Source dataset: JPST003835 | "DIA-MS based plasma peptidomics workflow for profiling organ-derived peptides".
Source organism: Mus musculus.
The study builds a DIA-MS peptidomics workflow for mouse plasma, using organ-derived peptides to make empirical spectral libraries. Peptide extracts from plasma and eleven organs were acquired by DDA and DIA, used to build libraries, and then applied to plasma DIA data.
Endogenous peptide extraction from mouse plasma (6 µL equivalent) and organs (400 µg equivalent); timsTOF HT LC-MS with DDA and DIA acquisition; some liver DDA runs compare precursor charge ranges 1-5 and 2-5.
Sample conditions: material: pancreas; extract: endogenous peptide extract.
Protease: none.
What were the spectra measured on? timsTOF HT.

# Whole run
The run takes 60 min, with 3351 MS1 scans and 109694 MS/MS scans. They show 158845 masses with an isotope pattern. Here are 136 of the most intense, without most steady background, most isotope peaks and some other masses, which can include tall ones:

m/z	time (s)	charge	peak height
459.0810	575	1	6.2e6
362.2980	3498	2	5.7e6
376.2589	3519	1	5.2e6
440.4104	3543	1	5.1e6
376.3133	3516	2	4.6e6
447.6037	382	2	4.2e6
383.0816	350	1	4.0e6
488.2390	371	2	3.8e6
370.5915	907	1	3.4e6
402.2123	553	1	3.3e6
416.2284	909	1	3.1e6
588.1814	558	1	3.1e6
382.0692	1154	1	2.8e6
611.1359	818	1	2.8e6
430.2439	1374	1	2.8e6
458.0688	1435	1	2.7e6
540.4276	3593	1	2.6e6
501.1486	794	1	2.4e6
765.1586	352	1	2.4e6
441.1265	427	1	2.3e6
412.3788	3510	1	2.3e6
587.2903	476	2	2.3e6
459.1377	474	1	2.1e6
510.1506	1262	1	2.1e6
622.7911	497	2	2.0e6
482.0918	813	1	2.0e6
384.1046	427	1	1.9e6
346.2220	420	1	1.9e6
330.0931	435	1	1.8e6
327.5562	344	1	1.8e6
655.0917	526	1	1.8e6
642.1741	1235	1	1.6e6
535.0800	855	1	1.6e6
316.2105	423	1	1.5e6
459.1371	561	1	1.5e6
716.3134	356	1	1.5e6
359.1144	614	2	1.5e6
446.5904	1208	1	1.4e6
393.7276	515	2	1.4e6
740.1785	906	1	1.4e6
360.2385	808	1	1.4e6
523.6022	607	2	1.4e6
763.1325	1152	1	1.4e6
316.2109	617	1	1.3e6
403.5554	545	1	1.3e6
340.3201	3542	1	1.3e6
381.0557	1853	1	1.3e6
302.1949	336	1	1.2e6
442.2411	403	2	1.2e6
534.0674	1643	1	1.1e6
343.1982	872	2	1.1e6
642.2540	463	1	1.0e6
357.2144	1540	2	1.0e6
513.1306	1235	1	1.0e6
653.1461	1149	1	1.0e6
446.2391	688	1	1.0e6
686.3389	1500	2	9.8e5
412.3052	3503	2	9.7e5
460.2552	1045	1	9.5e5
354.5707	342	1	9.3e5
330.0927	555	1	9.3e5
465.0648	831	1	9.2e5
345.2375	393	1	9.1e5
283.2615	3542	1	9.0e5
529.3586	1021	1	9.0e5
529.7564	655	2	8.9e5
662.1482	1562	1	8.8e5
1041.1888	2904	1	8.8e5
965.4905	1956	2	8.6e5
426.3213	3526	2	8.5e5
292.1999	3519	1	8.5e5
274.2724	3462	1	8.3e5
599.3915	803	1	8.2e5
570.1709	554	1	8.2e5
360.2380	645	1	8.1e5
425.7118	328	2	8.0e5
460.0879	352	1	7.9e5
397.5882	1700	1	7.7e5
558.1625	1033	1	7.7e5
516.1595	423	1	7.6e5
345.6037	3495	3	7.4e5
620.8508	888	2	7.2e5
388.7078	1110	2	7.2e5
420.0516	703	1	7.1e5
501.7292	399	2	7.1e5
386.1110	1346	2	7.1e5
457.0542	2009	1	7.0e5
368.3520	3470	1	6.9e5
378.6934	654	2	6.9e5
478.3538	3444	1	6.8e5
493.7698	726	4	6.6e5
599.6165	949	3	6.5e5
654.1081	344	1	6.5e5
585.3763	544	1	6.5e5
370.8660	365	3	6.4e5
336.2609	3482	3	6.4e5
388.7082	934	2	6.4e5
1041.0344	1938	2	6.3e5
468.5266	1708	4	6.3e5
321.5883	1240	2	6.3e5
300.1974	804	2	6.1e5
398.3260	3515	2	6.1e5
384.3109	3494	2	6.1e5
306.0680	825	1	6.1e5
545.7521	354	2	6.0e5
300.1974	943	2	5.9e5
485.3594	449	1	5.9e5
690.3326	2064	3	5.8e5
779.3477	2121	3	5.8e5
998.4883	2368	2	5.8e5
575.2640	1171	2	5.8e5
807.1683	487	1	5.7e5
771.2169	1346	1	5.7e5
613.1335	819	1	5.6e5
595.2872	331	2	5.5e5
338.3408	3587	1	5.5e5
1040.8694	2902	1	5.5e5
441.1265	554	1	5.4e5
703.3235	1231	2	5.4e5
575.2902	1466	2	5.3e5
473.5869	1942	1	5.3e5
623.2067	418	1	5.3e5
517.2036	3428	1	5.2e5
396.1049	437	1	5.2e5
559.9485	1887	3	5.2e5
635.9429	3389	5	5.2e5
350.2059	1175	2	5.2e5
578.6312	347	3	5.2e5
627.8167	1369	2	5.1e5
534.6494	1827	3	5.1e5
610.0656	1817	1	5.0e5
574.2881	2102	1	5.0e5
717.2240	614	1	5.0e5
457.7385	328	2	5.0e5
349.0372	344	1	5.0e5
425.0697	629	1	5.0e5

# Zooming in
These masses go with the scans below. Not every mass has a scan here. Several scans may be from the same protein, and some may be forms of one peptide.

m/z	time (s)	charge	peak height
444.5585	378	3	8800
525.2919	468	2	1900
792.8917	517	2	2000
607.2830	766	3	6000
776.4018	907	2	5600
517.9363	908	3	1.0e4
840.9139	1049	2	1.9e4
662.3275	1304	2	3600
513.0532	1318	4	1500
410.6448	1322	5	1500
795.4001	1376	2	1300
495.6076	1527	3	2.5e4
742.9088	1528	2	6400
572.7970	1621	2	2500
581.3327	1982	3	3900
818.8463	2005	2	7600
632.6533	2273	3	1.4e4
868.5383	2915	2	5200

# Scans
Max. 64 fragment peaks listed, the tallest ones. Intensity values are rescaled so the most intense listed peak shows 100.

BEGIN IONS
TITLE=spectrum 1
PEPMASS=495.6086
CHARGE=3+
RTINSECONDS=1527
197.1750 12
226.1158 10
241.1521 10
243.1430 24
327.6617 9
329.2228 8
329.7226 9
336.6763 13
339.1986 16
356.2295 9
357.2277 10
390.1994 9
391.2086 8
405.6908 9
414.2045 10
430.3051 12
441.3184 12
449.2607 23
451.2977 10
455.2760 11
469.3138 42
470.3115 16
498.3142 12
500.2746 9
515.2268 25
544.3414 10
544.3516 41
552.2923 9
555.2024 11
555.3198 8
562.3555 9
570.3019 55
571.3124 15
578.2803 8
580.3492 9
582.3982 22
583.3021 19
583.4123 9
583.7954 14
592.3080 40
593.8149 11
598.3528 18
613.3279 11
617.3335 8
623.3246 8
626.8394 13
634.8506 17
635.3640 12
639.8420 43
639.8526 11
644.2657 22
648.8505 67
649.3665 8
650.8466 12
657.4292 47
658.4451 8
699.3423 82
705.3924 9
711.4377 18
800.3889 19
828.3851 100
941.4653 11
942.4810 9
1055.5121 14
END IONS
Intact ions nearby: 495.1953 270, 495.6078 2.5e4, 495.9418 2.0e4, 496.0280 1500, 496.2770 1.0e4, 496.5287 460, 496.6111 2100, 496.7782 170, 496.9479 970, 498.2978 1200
What each peak is:
mz,ion
430.3051,y4+
544.3414,y5+ +N
657.4292,y6+ +L
329.2228,y6++
650.8466,y11++
455.2760,b4+
570.3019,b5+ +D
699.3423,b6+ +E
828.3851,b7+ +E
941.4653,b8+ +L
1055.5121,b9+ +N
592.3080,b10++ +K
648.8505,b11++ +L
705.3924,b12++ +L
449.2607,y8-H2O++
552.2923,b5-H2O+
405.6908,b7-H2O++
583.3021,b10-H2O++
583.7954,b10-NH3++
639.8420,b11-H2O++
800.3889,a7+
356.2295,LNK internal
469.3138,LNKL internal
Assignment: AIRNDEELNKLLG, probability 0.99
From: Histone H2A type 2-A (Hist2h2aa1, Q6GSS7) (or a close relative)

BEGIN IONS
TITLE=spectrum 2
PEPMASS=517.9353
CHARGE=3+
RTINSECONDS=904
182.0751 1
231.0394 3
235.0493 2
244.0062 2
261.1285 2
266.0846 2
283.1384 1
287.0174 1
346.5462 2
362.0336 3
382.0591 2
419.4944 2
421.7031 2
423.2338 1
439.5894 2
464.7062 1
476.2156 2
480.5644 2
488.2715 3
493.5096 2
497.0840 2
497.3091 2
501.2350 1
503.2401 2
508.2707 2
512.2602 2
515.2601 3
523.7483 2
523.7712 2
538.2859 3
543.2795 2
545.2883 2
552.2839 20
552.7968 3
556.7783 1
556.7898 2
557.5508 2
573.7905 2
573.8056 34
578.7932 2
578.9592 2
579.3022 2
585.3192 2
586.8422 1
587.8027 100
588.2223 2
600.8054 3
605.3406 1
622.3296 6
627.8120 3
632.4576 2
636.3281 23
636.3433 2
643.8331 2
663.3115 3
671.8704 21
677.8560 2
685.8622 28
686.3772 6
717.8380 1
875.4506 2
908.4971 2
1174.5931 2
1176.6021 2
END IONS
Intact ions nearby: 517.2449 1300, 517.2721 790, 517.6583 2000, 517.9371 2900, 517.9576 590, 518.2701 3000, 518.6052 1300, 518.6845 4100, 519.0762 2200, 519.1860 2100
What each peak is:
mz,ion
545.2883,y11++
663.3115,b6+
523.7712,b10++
552.2839,b11++ +G
1174.5931,b12+ +A
587.8027,b12++
636.3281,b13++ +P
685.8622,b14++ +V
283.1384,b3-NH3+
515.2601,b10-NH3++
543.2795,b11-H2O++
578.7932,b12-H2O++
627.8120,b13-NH3++
512.2602,p-NH3+++
Assignment: KGNYAERVGAGAPVY, probability 0.99
From: Histone H2A type 2-A (Hist2h2aa1, Q6GSS7) (or a close relative)

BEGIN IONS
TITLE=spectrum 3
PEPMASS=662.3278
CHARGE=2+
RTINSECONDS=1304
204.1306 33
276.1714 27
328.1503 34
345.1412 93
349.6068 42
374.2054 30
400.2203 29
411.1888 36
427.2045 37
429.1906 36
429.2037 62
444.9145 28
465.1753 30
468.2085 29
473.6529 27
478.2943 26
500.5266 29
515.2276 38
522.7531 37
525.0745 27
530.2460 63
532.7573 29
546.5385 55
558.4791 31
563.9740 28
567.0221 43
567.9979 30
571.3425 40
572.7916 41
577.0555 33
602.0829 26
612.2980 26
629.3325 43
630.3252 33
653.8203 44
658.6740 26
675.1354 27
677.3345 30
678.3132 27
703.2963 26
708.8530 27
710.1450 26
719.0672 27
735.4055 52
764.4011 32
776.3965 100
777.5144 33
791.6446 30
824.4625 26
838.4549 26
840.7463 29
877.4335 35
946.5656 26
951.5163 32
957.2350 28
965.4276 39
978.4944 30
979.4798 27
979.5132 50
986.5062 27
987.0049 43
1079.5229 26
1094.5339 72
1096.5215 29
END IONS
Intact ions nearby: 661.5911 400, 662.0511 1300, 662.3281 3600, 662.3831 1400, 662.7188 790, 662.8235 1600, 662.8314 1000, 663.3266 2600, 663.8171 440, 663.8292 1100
What each peak is:
mz,ion
345.1412,y3+ +DPN
629.3325,y6+ +KGV
776.3965,y7+ +F
877.4335,y8+ +T
978.4944,y9+ +T
1079.5229,y10+ +T
979.5132,b9+
1094.5339,b10+ +D
612.2980,y6-NH3+
328.1503,b3-H2O+
429.2037,b4-H2O+
530.2460,b5-H2O+
951.5163,a9+
653.8203,p-NH3++
400.2203,KGVD internal
Assignment: [Acetyl]-TTTTTFKGVDPN, probability 0.99
From: Jupiter microtubule associated homolog 1 (Jpt1, P97825)

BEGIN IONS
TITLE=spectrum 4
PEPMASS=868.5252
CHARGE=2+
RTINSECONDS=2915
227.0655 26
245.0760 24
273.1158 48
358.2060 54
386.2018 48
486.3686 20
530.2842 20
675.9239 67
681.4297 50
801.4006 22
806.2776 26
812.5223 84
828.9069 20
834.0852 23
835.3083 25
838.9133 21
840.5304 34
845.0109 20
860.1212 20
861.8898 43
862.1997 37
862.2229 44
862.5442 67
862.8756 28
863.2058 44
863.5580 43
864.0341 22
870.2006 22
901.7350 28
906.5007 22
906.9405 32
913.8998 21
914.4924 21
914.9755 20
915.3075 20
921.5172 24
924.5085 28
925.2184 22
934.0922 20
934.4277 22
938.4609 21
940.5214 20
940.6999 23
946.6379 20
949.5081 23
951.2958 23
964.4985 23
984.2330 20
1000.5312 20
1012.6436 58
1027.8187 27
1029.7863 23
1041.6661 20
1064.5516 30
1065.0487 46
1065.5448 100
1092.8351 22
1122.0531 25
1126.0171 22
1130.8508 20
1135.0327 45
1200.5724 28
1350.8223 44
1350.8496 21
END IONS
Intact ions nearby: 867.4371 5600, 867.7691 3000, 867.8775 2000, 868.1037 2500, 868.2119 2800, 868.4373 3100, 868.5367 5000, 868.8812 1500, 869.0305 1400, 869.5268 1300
What each peak is:
mz,ion
486.3686,y4+
812.5223,y8+
1012.6436,y10+ +SL
1350.8223,y14+
675.9239,y14++
273.1158,b3+ +ASN
386.2018,b4+ +L
924.5085,b10+
906.5007,b10-H2O+
358.2060,a4+
Assignment: ASNLPAGISLPASAKLLL, probability 0.90
From: Amino acid transporter heavy chain SLC3A2 (Slc3a2, P10852)

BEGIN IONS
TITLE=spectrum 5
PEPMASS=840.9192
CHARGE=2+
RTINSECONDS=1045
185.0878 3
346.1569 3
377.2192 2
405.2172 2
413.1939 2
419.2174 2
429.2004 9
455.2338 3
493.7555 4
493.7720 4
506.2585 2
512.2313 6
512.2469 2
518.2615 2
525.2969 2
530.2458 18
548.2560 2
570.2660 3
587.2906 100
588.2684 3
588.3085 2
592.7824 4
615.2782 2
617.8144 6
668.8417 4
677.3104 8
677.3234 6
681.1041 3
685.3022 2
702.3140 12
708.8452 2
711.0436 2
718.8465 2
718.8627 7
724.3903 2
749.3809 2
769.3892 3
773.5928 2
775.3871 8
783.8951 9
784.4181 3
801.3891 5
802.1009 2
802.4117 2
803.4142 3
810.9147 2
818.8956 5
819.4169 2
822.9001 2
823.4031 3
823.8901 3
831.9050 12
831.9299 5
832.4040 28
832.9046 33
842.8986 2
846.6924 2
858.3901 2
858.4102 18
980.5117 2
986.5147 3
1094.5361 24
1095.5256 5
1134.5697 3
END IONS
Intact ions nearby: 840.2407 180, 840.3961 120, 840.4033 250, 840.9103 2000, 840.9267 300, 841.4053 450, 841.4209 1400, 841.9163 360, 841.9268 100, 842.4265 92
Compared with scan 3, the neutral mass is about 357.18 Da heavier. Shared peaks include that scan's b10+. Moved by the same mass: scan 3's y3+ to 702.3140 (y6+ here), y6+ to 986.5147 (y9+ here).
What each peak is:
mz,ion
587.2906,y5+
702.3140,y6+ +D
801.3891,y7+ +V
858.4102,y8+ +G
986.5147,y9+ +K
493.7555,y9++
617.8144,y11++ +TF
718.8627,y13++ +TT
769.3892,y14++ +T
346.1569,b3+ +[Acetyl]-TTT
548.2560,b5+ +TT
1094.5361,b10+
570.2660,y5-NH3+
685.3022,y6-NH3+
429.2004,b4-H2O+
530.2458,b5-H2O+
677.3104,b6-H2O+
831.9050,p-H2O++
832.4040,p-NH3++
377.2192,TFK internal
455.2338,PNSR internal
832.9046,p-NH3++ isotope
Assignment: [Acetyl]-TTTTTFKGVDPNSRN, probability 0.99
From: Jupiter microtubule associated homolog 1 (Jpt1, P97825)

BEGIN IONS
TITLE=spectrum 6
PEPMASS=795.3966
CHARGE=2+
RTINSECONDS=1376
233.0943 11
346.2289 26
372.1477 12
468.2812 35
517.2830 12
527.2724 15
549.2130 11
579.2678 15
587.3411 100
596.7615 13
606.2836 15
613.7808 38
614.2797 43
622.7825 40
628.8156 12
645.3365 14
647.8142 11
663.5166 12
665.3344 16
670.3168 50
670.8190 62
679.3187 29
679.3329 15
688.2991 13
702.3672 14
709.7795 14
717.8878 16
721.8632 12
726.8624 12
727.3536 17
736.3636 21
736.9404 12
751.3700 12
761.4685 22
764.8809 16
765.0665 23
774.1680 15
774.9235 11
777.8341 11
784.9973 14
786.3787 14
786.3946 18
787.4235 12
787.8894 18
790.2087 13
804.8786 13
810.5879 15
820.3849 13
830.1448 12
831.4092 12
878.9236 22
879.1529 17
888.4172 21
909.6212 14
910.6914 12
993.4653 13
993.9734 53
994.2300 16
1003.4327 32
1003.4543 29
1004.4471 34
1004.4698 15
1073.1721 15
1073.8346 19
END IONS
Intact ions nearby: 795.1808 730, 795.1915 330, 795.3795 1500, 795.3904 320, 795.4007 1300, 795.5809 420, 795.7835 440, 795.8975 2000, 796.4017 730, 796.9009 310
What each peak is:
mz,ion
346.2289,y3+ +LLT
587.3411,y6+ +PGS
702.3672,y7+ +D
831.4092,y8+ +E
233.0943,b2+ +MT
517.2830,b5+ +VKG
645.3365,b6+ +Q
888.4172,b8+ +NE
1003.4543,b9+ +D
579.2678,b11++ +PG
622.7825,b12++ +S
679.3187,b13++ +L
613.7808,b12-H2O++
614.2797,b12-NH3++
670.3168,b13-H2O++
670.8190,b13-NH3++
726.8624,b14-H2O++
727.3536,b14-NH3++
786.3946,p-H2O++
468.2812,PGSLL internal
Assignment: MTVKGQNEDPGSLLT, probability 0.99
From: Amino acid transporter heavy chain SLC3A2 (Slc3a2, P10852)

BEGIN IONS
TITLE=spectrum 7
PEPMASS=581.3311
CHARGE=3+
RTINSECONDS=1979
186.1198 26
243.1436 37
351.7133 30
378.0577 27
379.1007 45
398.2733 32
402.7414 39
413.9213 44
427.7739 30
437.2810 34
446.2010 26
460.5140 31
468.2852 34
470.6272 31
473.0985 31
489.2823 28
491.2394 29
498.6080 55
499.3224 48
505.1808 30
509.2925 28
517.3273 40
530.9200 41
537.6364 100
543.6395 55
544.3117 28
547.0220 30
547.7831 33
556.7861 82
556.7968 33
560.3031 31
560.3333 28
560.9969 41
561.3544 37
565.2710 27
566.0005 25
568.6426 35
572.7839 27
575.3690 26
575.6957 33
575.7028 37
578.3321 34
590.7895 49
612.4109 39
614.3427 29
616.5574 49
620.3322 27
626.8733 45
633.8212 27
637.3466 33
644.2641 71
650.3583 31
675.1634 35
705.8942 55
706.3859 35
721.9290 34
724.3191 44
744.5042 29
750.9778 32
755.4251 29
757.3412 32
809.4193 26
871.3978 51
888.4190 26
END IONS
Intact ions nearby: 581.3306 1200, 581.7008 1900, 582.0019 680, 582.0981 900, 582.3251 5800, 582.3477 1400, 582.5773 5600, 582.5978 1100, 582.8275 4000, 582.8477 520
What each peak is:
mz,ion
517.3273,y5+
644.2641,b5+
757.3412,b6+ +L
871.3978,b7+ +N
556.7861,b9++ +KL
705.8942,b12++ +LGK
755.4251,b13++ +V
499.3224,y5-H2O+
612.4109,y6-H2O+
491.2394,b8-H2O++
547.7831,b9-H2O++
398.2733,LGKV internal
Assignment: RNDEELNKLLGKVTI, probability 0.99
From: Histone H2A type 2-A (Hist2h2aa1, Q6GSS7) (or a close relative)

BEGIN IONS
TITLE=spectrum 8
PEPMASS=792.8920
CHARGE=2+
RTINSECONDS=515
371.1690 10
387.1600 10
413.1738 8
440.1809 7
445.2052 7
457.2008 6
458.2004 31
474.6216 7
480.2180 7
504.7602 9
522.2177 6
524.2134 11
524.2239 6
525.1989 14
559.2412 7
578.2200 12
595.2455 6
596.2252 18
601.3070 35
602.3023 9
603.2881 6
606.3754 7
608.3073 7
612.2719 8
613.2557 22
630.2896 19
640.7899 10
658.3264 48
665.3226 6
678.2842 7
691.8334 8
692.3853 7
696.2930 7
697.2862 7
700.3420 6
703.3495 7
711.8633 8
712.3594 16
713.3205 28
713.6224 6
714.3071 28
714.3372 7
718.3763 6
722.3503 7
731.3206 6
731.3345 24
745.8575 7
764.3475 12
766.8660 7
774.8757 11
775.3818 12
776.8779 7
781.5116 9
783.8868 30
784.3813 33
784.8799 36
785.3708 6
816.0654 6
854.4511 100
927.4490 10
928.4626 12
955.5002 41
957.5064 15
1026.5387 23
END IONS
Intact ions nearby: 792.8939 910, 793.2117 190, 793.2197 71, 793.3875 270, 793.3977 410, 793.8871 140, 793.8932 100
What each peak is:
mz,ion
601.3070,y6+
658.3264,y7+ +G
854.4511,y9+ +PV
955.5002,y10+ +T
1026.5387,y11+ +A
700.3420,y15++
371.1690,b4+
458.2004,b5+ +S
559.2412,b6+ +T
630.2896,b7+ +A
731.3345,b8+ +T
927.4490,b10+ +PV
711.8633,b15++
504.7602,y11-H2O++
691.8334,y15-NH3++
612.2719,b7-H2O+
613.2557,b7-NH3+
713.3205,b8-H2O+
714.3071,b8-NH3+
703.3495,b15-NH3++
783.8868,p-H2O++
784.3813,p-NH3++
784.8799,p-NH3++ isotope
Assignment: ANANSTATPVGPRNAGS, probability 0.99
From: Glycerophosphodiester phosphodiesterase domain-containing protein 5 (Gdpd5, Q640M6)

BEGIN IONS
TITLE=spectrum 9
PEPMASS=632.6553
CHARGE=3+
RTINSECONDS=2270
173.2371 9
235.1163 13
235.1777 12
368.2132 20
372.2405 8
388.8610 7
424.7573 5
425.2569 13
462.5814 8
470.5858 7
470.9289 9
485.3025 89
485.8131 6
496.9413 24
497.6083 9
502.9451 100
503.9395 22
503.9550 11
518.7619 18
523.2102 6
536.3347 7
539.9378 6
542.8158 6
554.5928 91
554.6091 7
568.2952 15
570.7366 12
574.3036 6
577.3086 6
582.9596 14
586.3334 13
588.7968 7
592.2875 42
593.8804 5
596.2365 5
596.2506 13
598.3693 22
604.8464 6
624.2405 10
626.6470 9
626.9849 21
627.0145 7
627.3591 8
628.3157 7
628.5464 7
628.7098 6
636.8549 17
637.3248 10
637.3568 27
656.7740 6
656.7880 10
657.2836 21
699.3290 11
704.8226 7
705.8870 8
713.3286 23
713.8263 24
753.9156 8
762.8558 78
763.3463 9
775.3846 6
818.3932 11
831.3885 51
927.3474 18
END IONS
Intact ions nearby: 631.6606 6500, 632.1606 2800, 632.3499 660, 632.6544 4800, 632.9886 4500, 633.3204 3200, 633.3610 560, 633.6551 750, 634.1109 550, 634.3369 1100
What each peak is: none
Assignment: no peptide assigned

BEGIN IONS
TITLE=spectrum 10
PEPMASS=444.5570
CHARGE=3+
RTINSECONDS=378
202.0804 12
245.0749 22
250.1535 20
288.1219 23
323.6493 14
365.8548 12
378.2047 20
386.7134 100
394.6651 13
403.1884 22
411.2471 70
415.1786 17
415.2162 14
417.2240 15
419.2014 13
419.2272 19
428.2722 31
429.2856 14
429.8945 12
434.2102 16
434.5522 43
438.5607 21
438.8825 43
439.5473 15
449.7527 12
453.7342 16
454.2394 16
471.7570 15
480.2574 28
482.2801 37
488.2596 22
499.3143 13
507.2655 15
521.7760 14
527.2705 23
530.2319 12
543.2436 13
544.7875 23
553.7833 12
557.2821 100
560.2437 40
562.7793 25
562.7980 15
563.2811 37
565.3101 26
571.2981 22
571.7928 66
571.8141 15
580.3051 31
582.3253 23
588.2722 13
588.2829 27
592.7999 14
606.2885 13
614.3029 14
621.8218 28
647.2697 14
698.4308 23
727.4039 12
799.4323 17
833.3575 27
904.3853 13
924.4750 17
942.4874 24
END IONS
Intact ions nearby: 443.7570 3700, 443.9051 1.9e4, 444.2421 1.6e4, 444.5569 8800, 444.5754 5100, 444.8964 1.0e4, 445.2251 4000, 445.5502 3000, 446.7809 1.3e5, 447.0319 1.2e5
What each peak is:
mz,ion
428.2722,y3+ +PRR
499.3143,y4+ +A
386.7134,y6++ +SW
202.0804,b2+ +SN
560.2437,b5+ +SRD
647.2697,b6+ +S
833.3575,b7+ +W
904.3853,b8+ +A
411.2471,y3-NH3+
482.2801,y4-NH3+
378.2047,y6-NH3++
557.2821,y9-NH3++
614.3029,y10-NH3++
438.5607,p-H2O+++
438.8825,p-NH3+++
Assignment: SNSRDSWAPRR, probability 0.80
From: Lipase maturation factor 2 (Lmf2, Q8C3X8), if the peptide is right

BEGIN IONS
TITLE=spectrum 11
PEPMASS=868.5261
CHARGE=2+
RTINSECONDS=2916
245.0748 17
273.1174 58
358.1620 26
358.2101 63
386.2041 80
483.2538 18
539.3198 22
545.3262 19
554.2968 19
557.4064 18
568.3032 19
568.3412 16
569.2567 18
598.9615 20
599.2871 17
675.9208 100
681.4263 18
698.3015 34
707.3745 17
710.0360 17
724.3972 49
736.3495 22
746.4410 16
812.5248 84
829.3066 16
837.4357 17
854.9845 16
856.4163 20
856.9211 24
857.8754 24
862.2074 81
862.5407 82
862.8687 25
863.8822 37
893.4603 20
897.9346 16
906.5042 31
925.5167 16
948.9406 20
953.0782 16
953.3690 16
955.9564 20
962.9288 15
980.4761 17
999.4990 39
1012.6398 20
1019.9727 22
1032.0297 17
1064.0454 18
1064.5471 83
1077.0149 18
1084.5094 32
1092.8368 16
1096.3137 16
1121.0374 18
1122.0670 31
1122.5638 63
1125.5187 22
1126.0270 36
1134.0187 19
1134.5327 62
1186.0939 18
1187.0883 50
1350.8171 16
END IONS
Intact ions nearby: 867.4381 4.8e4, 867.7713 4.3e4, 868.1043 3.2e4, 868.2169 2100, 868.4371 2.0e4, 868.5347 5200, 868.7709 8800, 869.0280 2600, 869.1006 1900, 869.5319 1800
Same precursor as scan 4 and at about the same time. Recurring here: scan 4's b3+, b4+, y8+, y10+, y14+ and y14++.
What each peak is:
mz,ion
557.4064,y5+
812.5248,y8+ +PAS
1012.6398,y10+ +SL
1350.8171,y14+
675.9208,y14++
273.1174,b3+ +ASN
386.2041,b4+ +L
483.2538,b5+ +P
554.2968,b6+ +A
724.3972,b8+ +GI
746.4410,b16++
707.3745,b8-NH3+
906.5042,b10-H2O+
358.2101,a4+
539.3198,PAGISL internal
568.3412,PASAKL internal
Assignment: ASNLPAGISLPASAKLLL, probability 0.90
From: Amino acid transporter heavy chain SLC3A2 (Slc3a2, P10852)

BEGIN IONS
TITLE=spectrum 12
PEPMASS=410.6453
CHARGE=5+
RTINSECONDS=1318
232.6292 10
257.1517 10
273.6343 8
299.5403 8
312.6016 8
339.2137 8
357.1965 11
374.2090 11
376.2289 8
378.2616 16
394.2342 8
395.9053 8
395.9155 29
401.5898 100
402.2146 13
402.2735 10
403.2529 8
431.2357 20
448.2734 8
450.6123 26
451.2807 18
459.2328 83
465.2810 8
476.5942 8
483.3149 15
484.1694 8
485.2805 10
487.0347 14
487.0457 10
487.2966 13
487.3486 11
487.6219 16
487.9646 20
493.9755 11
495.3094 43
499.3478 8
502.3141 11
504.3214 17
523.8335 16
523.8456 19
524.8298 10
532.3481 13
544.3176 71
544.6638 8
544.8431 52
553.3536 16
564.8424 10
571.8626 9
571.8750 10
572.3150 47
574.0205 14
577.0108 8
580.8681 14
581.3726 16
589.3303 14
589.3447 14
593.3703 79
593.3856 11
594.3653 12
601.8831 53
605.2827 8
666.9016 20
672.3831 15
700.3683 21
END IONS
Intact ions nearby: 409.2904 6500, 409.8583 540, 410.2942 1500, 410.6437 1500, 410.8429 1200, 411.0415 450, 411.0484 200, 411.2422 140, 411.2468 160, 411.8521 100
What each peak is:
mz,ion
553.3536,y9++
601.8831,y10++ +P
401.5898,y10+++
450.6123,y11+++ +F
402.2146,b4+
459.2328,b5+ +G
572.3150,b6+ +L
700.3683,b7+ +Q
339.2137,y5-NH3++
495.3094,y8-NH3++
544.8431,y9-NH3++
593.3703,y10-NH3++
666.9016,y11-NH3++
431.2357,a5+
544.3176,a6+
Assignment: SSRAGLQFPVGRVHRLLR, probability 0.90
From: Histone H2A type 2-A (Hist2h2aa1, Q6GSS7) (or a close relative)

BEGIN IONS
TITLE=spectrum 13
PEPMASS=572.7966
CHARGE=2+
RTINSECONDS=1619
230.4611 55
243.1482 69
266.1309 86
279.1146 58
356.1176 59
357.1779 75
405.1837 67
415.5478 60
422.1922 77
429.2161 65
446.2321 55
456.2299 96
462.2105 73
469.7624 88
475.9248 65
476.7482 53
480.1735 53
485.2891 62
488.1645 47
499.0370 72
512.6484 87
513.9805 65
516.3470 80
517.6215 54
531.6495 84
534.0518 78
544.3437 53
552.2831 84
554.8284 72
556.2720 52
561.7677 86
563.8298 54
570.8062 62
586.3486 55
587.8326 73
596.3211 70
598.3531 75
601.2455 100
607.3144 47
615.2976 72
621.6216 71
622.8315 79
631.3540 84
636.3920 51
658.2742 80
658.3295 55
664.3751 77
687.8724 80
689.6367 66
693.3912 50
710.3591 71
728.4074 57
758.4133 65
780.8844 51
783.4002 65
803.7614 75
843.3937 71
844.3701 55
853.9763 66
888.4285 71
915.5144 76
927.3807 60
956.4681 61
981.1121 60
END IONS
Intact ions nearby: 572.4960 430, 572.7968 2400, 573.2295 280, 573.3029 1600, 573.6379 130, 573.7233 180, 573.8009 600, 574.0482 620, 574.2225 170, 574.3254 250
Against scan 1, this peptide measures about 340.23 Da lighter. Shared peaks include that scan's y5+. Moved by the same mass, divided by the ion's charge: scan 1's b7+ to 488.1645 (b4+ here), b8+ to 601.2455 (b5+ here), b10++ to 422.1922 (b7++ here).
What each peak is:
mz,ion
544.3437,y5+
915.5144,y8+ +EEL
488.1645,b4+
601.2455,b5+ +L
843.3937,b7+ +NK
422.1922,b7++
956.4681,b8+ +L
Assignment: NDEELNKLLG, probability 0.90
From: Histone H2A type 2-A (Hist2h2aa1, Q6GSS7) (or a close relative)

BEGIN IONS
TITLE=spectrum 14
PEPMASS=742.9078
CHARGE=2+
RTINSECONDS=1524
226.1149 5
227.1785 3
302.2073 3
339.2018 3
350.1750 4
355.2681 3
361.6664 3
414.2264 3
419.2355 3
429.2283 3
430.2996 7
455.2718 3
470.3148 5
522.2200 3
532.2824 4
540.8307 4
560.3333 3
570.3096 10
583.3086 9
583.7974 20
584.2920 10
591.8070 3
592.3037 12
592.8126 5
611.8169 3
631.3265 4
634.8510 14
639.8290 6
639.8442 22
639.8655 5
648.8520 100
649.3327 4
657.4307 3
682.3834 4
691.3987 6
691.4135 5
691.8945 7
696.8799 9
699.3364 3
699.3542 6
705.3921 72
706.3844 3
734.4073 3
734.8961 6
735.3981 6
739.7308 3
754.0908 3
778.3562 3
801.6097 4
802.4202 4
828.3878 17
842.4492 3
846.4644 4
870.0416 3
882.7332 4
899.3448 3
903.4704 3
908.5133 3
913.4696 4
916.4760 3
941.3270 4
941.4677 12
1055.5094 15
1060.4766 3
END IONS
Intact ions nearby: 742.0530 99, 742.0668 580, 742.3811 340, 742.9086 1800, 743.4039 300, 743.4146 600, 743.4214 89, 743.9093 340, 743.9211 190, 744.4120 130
Same neutral mass as scan 1, at another charge and at about the same time. Shared peaks include scan 1's b7+, b8+, b9+, b10++, b11++, b12++, y4+ and y6+.
What each peak is:
mz,ion
302.2073,y3+ +LLG
430.2996,y4+ +K
657.4307,y6+ +LN
455.2718,b4+
699.3364,b6+ +DE
350.1750,b6++
828.3878,b7+ +E
941.4677,b8+ +L
1055.5094,b9+ +N
592.3037,b10++ +K
648.8520,b11++ +L
705.3921,b12++ +L
583.3086,b10-H2O++
583.7974,b10-NH3++
639.8442,b11-H2O++
696.8799,b12-NH3++
913.4696,a8+
355.2681,KLL internal
Assignment: AIRNDEELNKLLG, probability 0.99
From: Histone H2A type 2-A (Hist2h2aa1, Q6GSS7) (or a close relative)

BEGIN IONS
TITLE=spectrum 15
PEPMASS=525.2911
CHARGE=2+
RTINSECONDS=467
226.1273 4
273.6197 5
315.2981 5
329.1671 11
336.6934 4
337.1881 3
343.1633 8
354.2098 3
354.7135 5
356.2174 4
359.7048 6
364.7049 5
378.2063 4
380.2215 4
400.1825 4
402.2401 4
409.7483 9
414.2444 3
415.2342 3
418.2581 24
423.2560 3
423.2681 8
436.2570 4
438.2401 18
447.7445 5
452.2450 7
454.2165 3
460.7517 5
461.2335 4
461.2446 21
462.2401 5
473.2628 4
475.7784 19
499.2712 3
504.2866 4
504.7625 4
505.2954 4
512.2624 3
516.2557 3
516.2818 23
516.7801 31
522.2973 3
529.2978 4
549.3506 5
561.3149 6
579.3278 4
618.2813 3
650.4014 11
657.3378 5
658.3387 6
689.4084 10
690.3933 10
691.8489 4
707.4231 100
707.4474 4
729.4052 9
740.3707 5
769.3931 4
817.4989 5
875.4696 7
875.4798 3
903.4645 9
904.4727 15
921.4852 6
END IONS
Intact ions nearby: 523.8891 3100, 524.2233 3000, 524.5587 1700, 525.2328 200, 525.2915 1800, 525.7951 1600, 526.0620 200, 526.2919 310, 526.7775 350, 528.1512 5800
What each peak is:
mz,ion
549.3506,y4+
650.4014,y5+ +T
707.4231,y6+ +G
354.2098,y6++
418.2581,y7++ +K
475.7784,y8++ +D
343.1633,b3+ +[Acetyl]-GDK
400.1825,b4+ +G
657.3378,b6+ +TR
329.1671,b6++
903.4645,b8+ +VF
452.2450,b8++
689.4084,y6-H2O+
690.3933,y6-NH3+
817.4989,y7-H2O+
409.7483,y7-NH3++
875.4798,a8+
516.2818,p-H2O++
516.7801,p-NH3++
414.2444,GTRV internal
Assignment: [Acetyl]-GDKGTRVFK, probability 0.99
From: Beta-arrestin-1 (Arrb1, Q8BWG8)

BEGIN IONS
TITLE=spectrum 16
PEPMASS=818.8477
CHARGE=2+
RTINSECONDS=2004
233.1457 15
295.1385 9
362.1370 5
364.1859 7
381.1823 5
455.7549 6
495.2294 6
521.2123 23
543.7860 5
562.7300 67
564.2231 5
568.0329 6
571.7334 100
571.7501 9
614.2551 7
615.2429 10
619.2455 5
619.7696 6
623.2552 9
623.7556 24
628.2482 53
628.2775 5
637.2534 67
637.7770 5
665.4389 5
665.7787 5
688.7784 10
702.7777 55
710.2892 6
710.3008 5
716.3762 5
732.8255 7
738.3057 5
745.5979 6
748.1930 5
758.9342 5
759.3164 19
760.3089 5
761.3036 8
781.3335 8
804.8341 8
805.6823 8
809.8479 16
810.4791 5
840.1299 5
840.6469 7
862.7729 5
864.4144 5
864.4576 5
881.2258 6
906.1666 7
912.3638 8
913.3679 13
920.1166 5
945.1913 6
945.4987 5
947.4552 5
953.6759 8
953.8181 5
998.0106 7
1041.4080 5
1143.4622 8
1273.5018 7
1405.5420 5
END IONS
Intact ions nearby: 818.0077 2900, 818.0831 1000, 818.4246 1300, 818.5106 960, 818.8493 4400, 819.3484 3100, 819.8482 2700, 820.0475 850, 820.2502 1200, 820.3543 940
What each peak is:
mz,ion
233.1457,y2+ +LT
364.1859,y3+ +M
495.2294,y4+ +M
710.2892,b6+
781.3335,b7+ +A
912.3638,b8+ +M
1041.4080,b9+ +E
521.2123,b9++
571.7334,b10++ +T
1273.5018,b11+ +M
637.2534,b11++
702.7777,b12++ +M
759.3164,b13++ +L
761.3036,y13-H2O++
295.1385,b3-H2O+
562.7300,b10-H2O++
628.2482,b11-H2O++
809.8479,p-H2O++
362.1370,MET internal
Assignment: PSQMEHAMETMMLT, probability 0.99
From: Protein S100-A10 (S100a10, P08207)

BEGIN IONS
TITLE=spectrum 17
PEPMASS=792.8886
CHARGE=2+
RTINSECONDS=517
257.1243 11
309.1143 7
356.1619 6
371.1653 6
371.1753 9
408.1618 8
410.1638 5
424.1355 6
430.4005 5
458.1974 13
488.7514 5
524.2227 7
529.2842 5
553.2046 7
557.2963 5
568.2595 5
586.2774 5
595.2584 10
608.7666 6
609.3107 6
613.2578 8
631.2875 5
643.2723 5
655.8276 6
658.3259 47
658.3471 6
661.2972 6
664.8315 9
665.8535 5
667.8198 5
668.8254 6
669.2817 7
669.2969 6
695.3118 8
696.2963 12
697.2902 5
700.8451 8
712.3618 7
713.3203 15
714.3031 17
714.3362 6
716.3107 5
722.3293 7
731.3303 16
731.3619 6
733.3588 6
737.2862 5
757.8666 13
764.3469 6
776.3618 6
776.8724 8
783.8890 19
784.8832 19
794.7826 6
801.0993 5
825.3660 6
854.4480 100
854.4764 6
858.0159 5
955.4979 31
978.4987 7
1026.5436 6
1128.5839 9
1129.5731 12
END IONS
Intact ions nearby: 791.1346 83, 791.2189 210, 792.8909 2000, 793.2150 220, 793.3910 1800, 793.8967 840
The same precursor as scan 8 and at about the same time. Recurring here: that scan's b4+, b5+, b8+, y7+, y9+ and y10+.
What each peak is:
mz,ion
658.3259,y7+
854.4480,y9+ +PV
955.4979,y10+ +T
664.8315,y14++
257.1243,b3+ +ANA
371.1653,b4+ +N
458.1974,b5+ +S
731.3303,b8+ +TAT
655.8276,y14-H2O++
613.2578,b7-NH3+
713.3203,b8-H2O+
714.3031,b8-NH3+
667.8198,b14-NH3++
731.3619,b16-H2O++
783.8890,p-H2O++
Assignment: ANANSTATPVGPRNAGS, probability 0.90
From: Glycerophosphodiester phosphodiesterase domain-containing protein 5 (Gdpd5, Q640M6)

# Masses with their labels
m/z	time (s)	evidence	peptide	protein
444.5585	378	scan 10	SNSRDSWAPRR (uncertain)	Lmf2, if the peptide is right
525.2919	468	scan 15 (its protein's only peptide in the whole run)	[Acetyl]-GDKGTRVFK	Arrb1 (rests on one peptide)
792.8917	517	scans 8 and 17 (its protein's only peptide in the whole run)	ANANSTATPVGPRNAGS	Gdpd5 (rests on one peptide)
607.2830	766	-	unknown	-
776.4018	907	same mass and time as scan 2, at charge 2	KGNYAERVGAGAPVY	Hist2h2aa1 (or a close relative)
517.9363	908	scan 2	KGNYAERVGAGAPVY	Hist2h2aa1 (or a close relative)
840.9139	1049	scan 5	[Acetyl]-TTTTTFKGVDPNSRN	Jpt1
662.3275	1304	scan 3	[Acetyl]-TTTTTFKGVDPN	Jpt1
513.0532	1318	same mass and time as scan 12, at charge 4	SSRAGLQFPVGRVHRLLR	Hist2h2aa1 (or a close relative)
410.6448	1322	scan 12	SSRAGLQFPVGRVHRLLR	Hist2h2aa1 (or a close relative)
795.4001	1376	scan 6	MTVKGQNEDPGSLLT	Slc3a2
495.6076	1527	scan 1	AIRNDEELNKLLG	Hist2h2aa1 (or a close relative)
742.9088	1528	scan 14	AIRNDEELNKLLG	Hist2h2aa1 (or a close relative)
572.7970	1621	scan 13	NDEELNKLLG	Hist2h2aa1 (or a close relative)
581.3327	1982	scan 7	RNDEELNKLLGKVTI	Hist2h2aa1 (or a close relative)
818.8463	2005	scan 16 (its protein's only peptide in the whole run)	PSQMEHAMETMMLT	S100a10 (rests on one peptide)
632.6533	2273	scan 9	unknown	-
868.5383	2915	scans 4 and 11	ASNLPAGISLPASAKLLL	Slc3a2

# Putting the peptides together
- Scans 1, 2, 7, 12, 13 and 14: 5 peptides of Histone H2A type 2-A (Hist2h2aa1, Q6GSS7). These scans cover residues 19-51 and 87-103 of its 130 residues. Each could also come from a close relative.
- Scans 3 and 5: 2 peptides of Jupiter microtubule associated homolog 1 (Jpt1, P97825). These scans cover residues 2-16 of its 154 residues.
- Scans 4, 6 and 11: 2 peptides of Amino acid transporter heavy chain SLC3A2 (Slc3a2, P10852). These scans cover residues 400-414 and 473-490 of its 526 residues.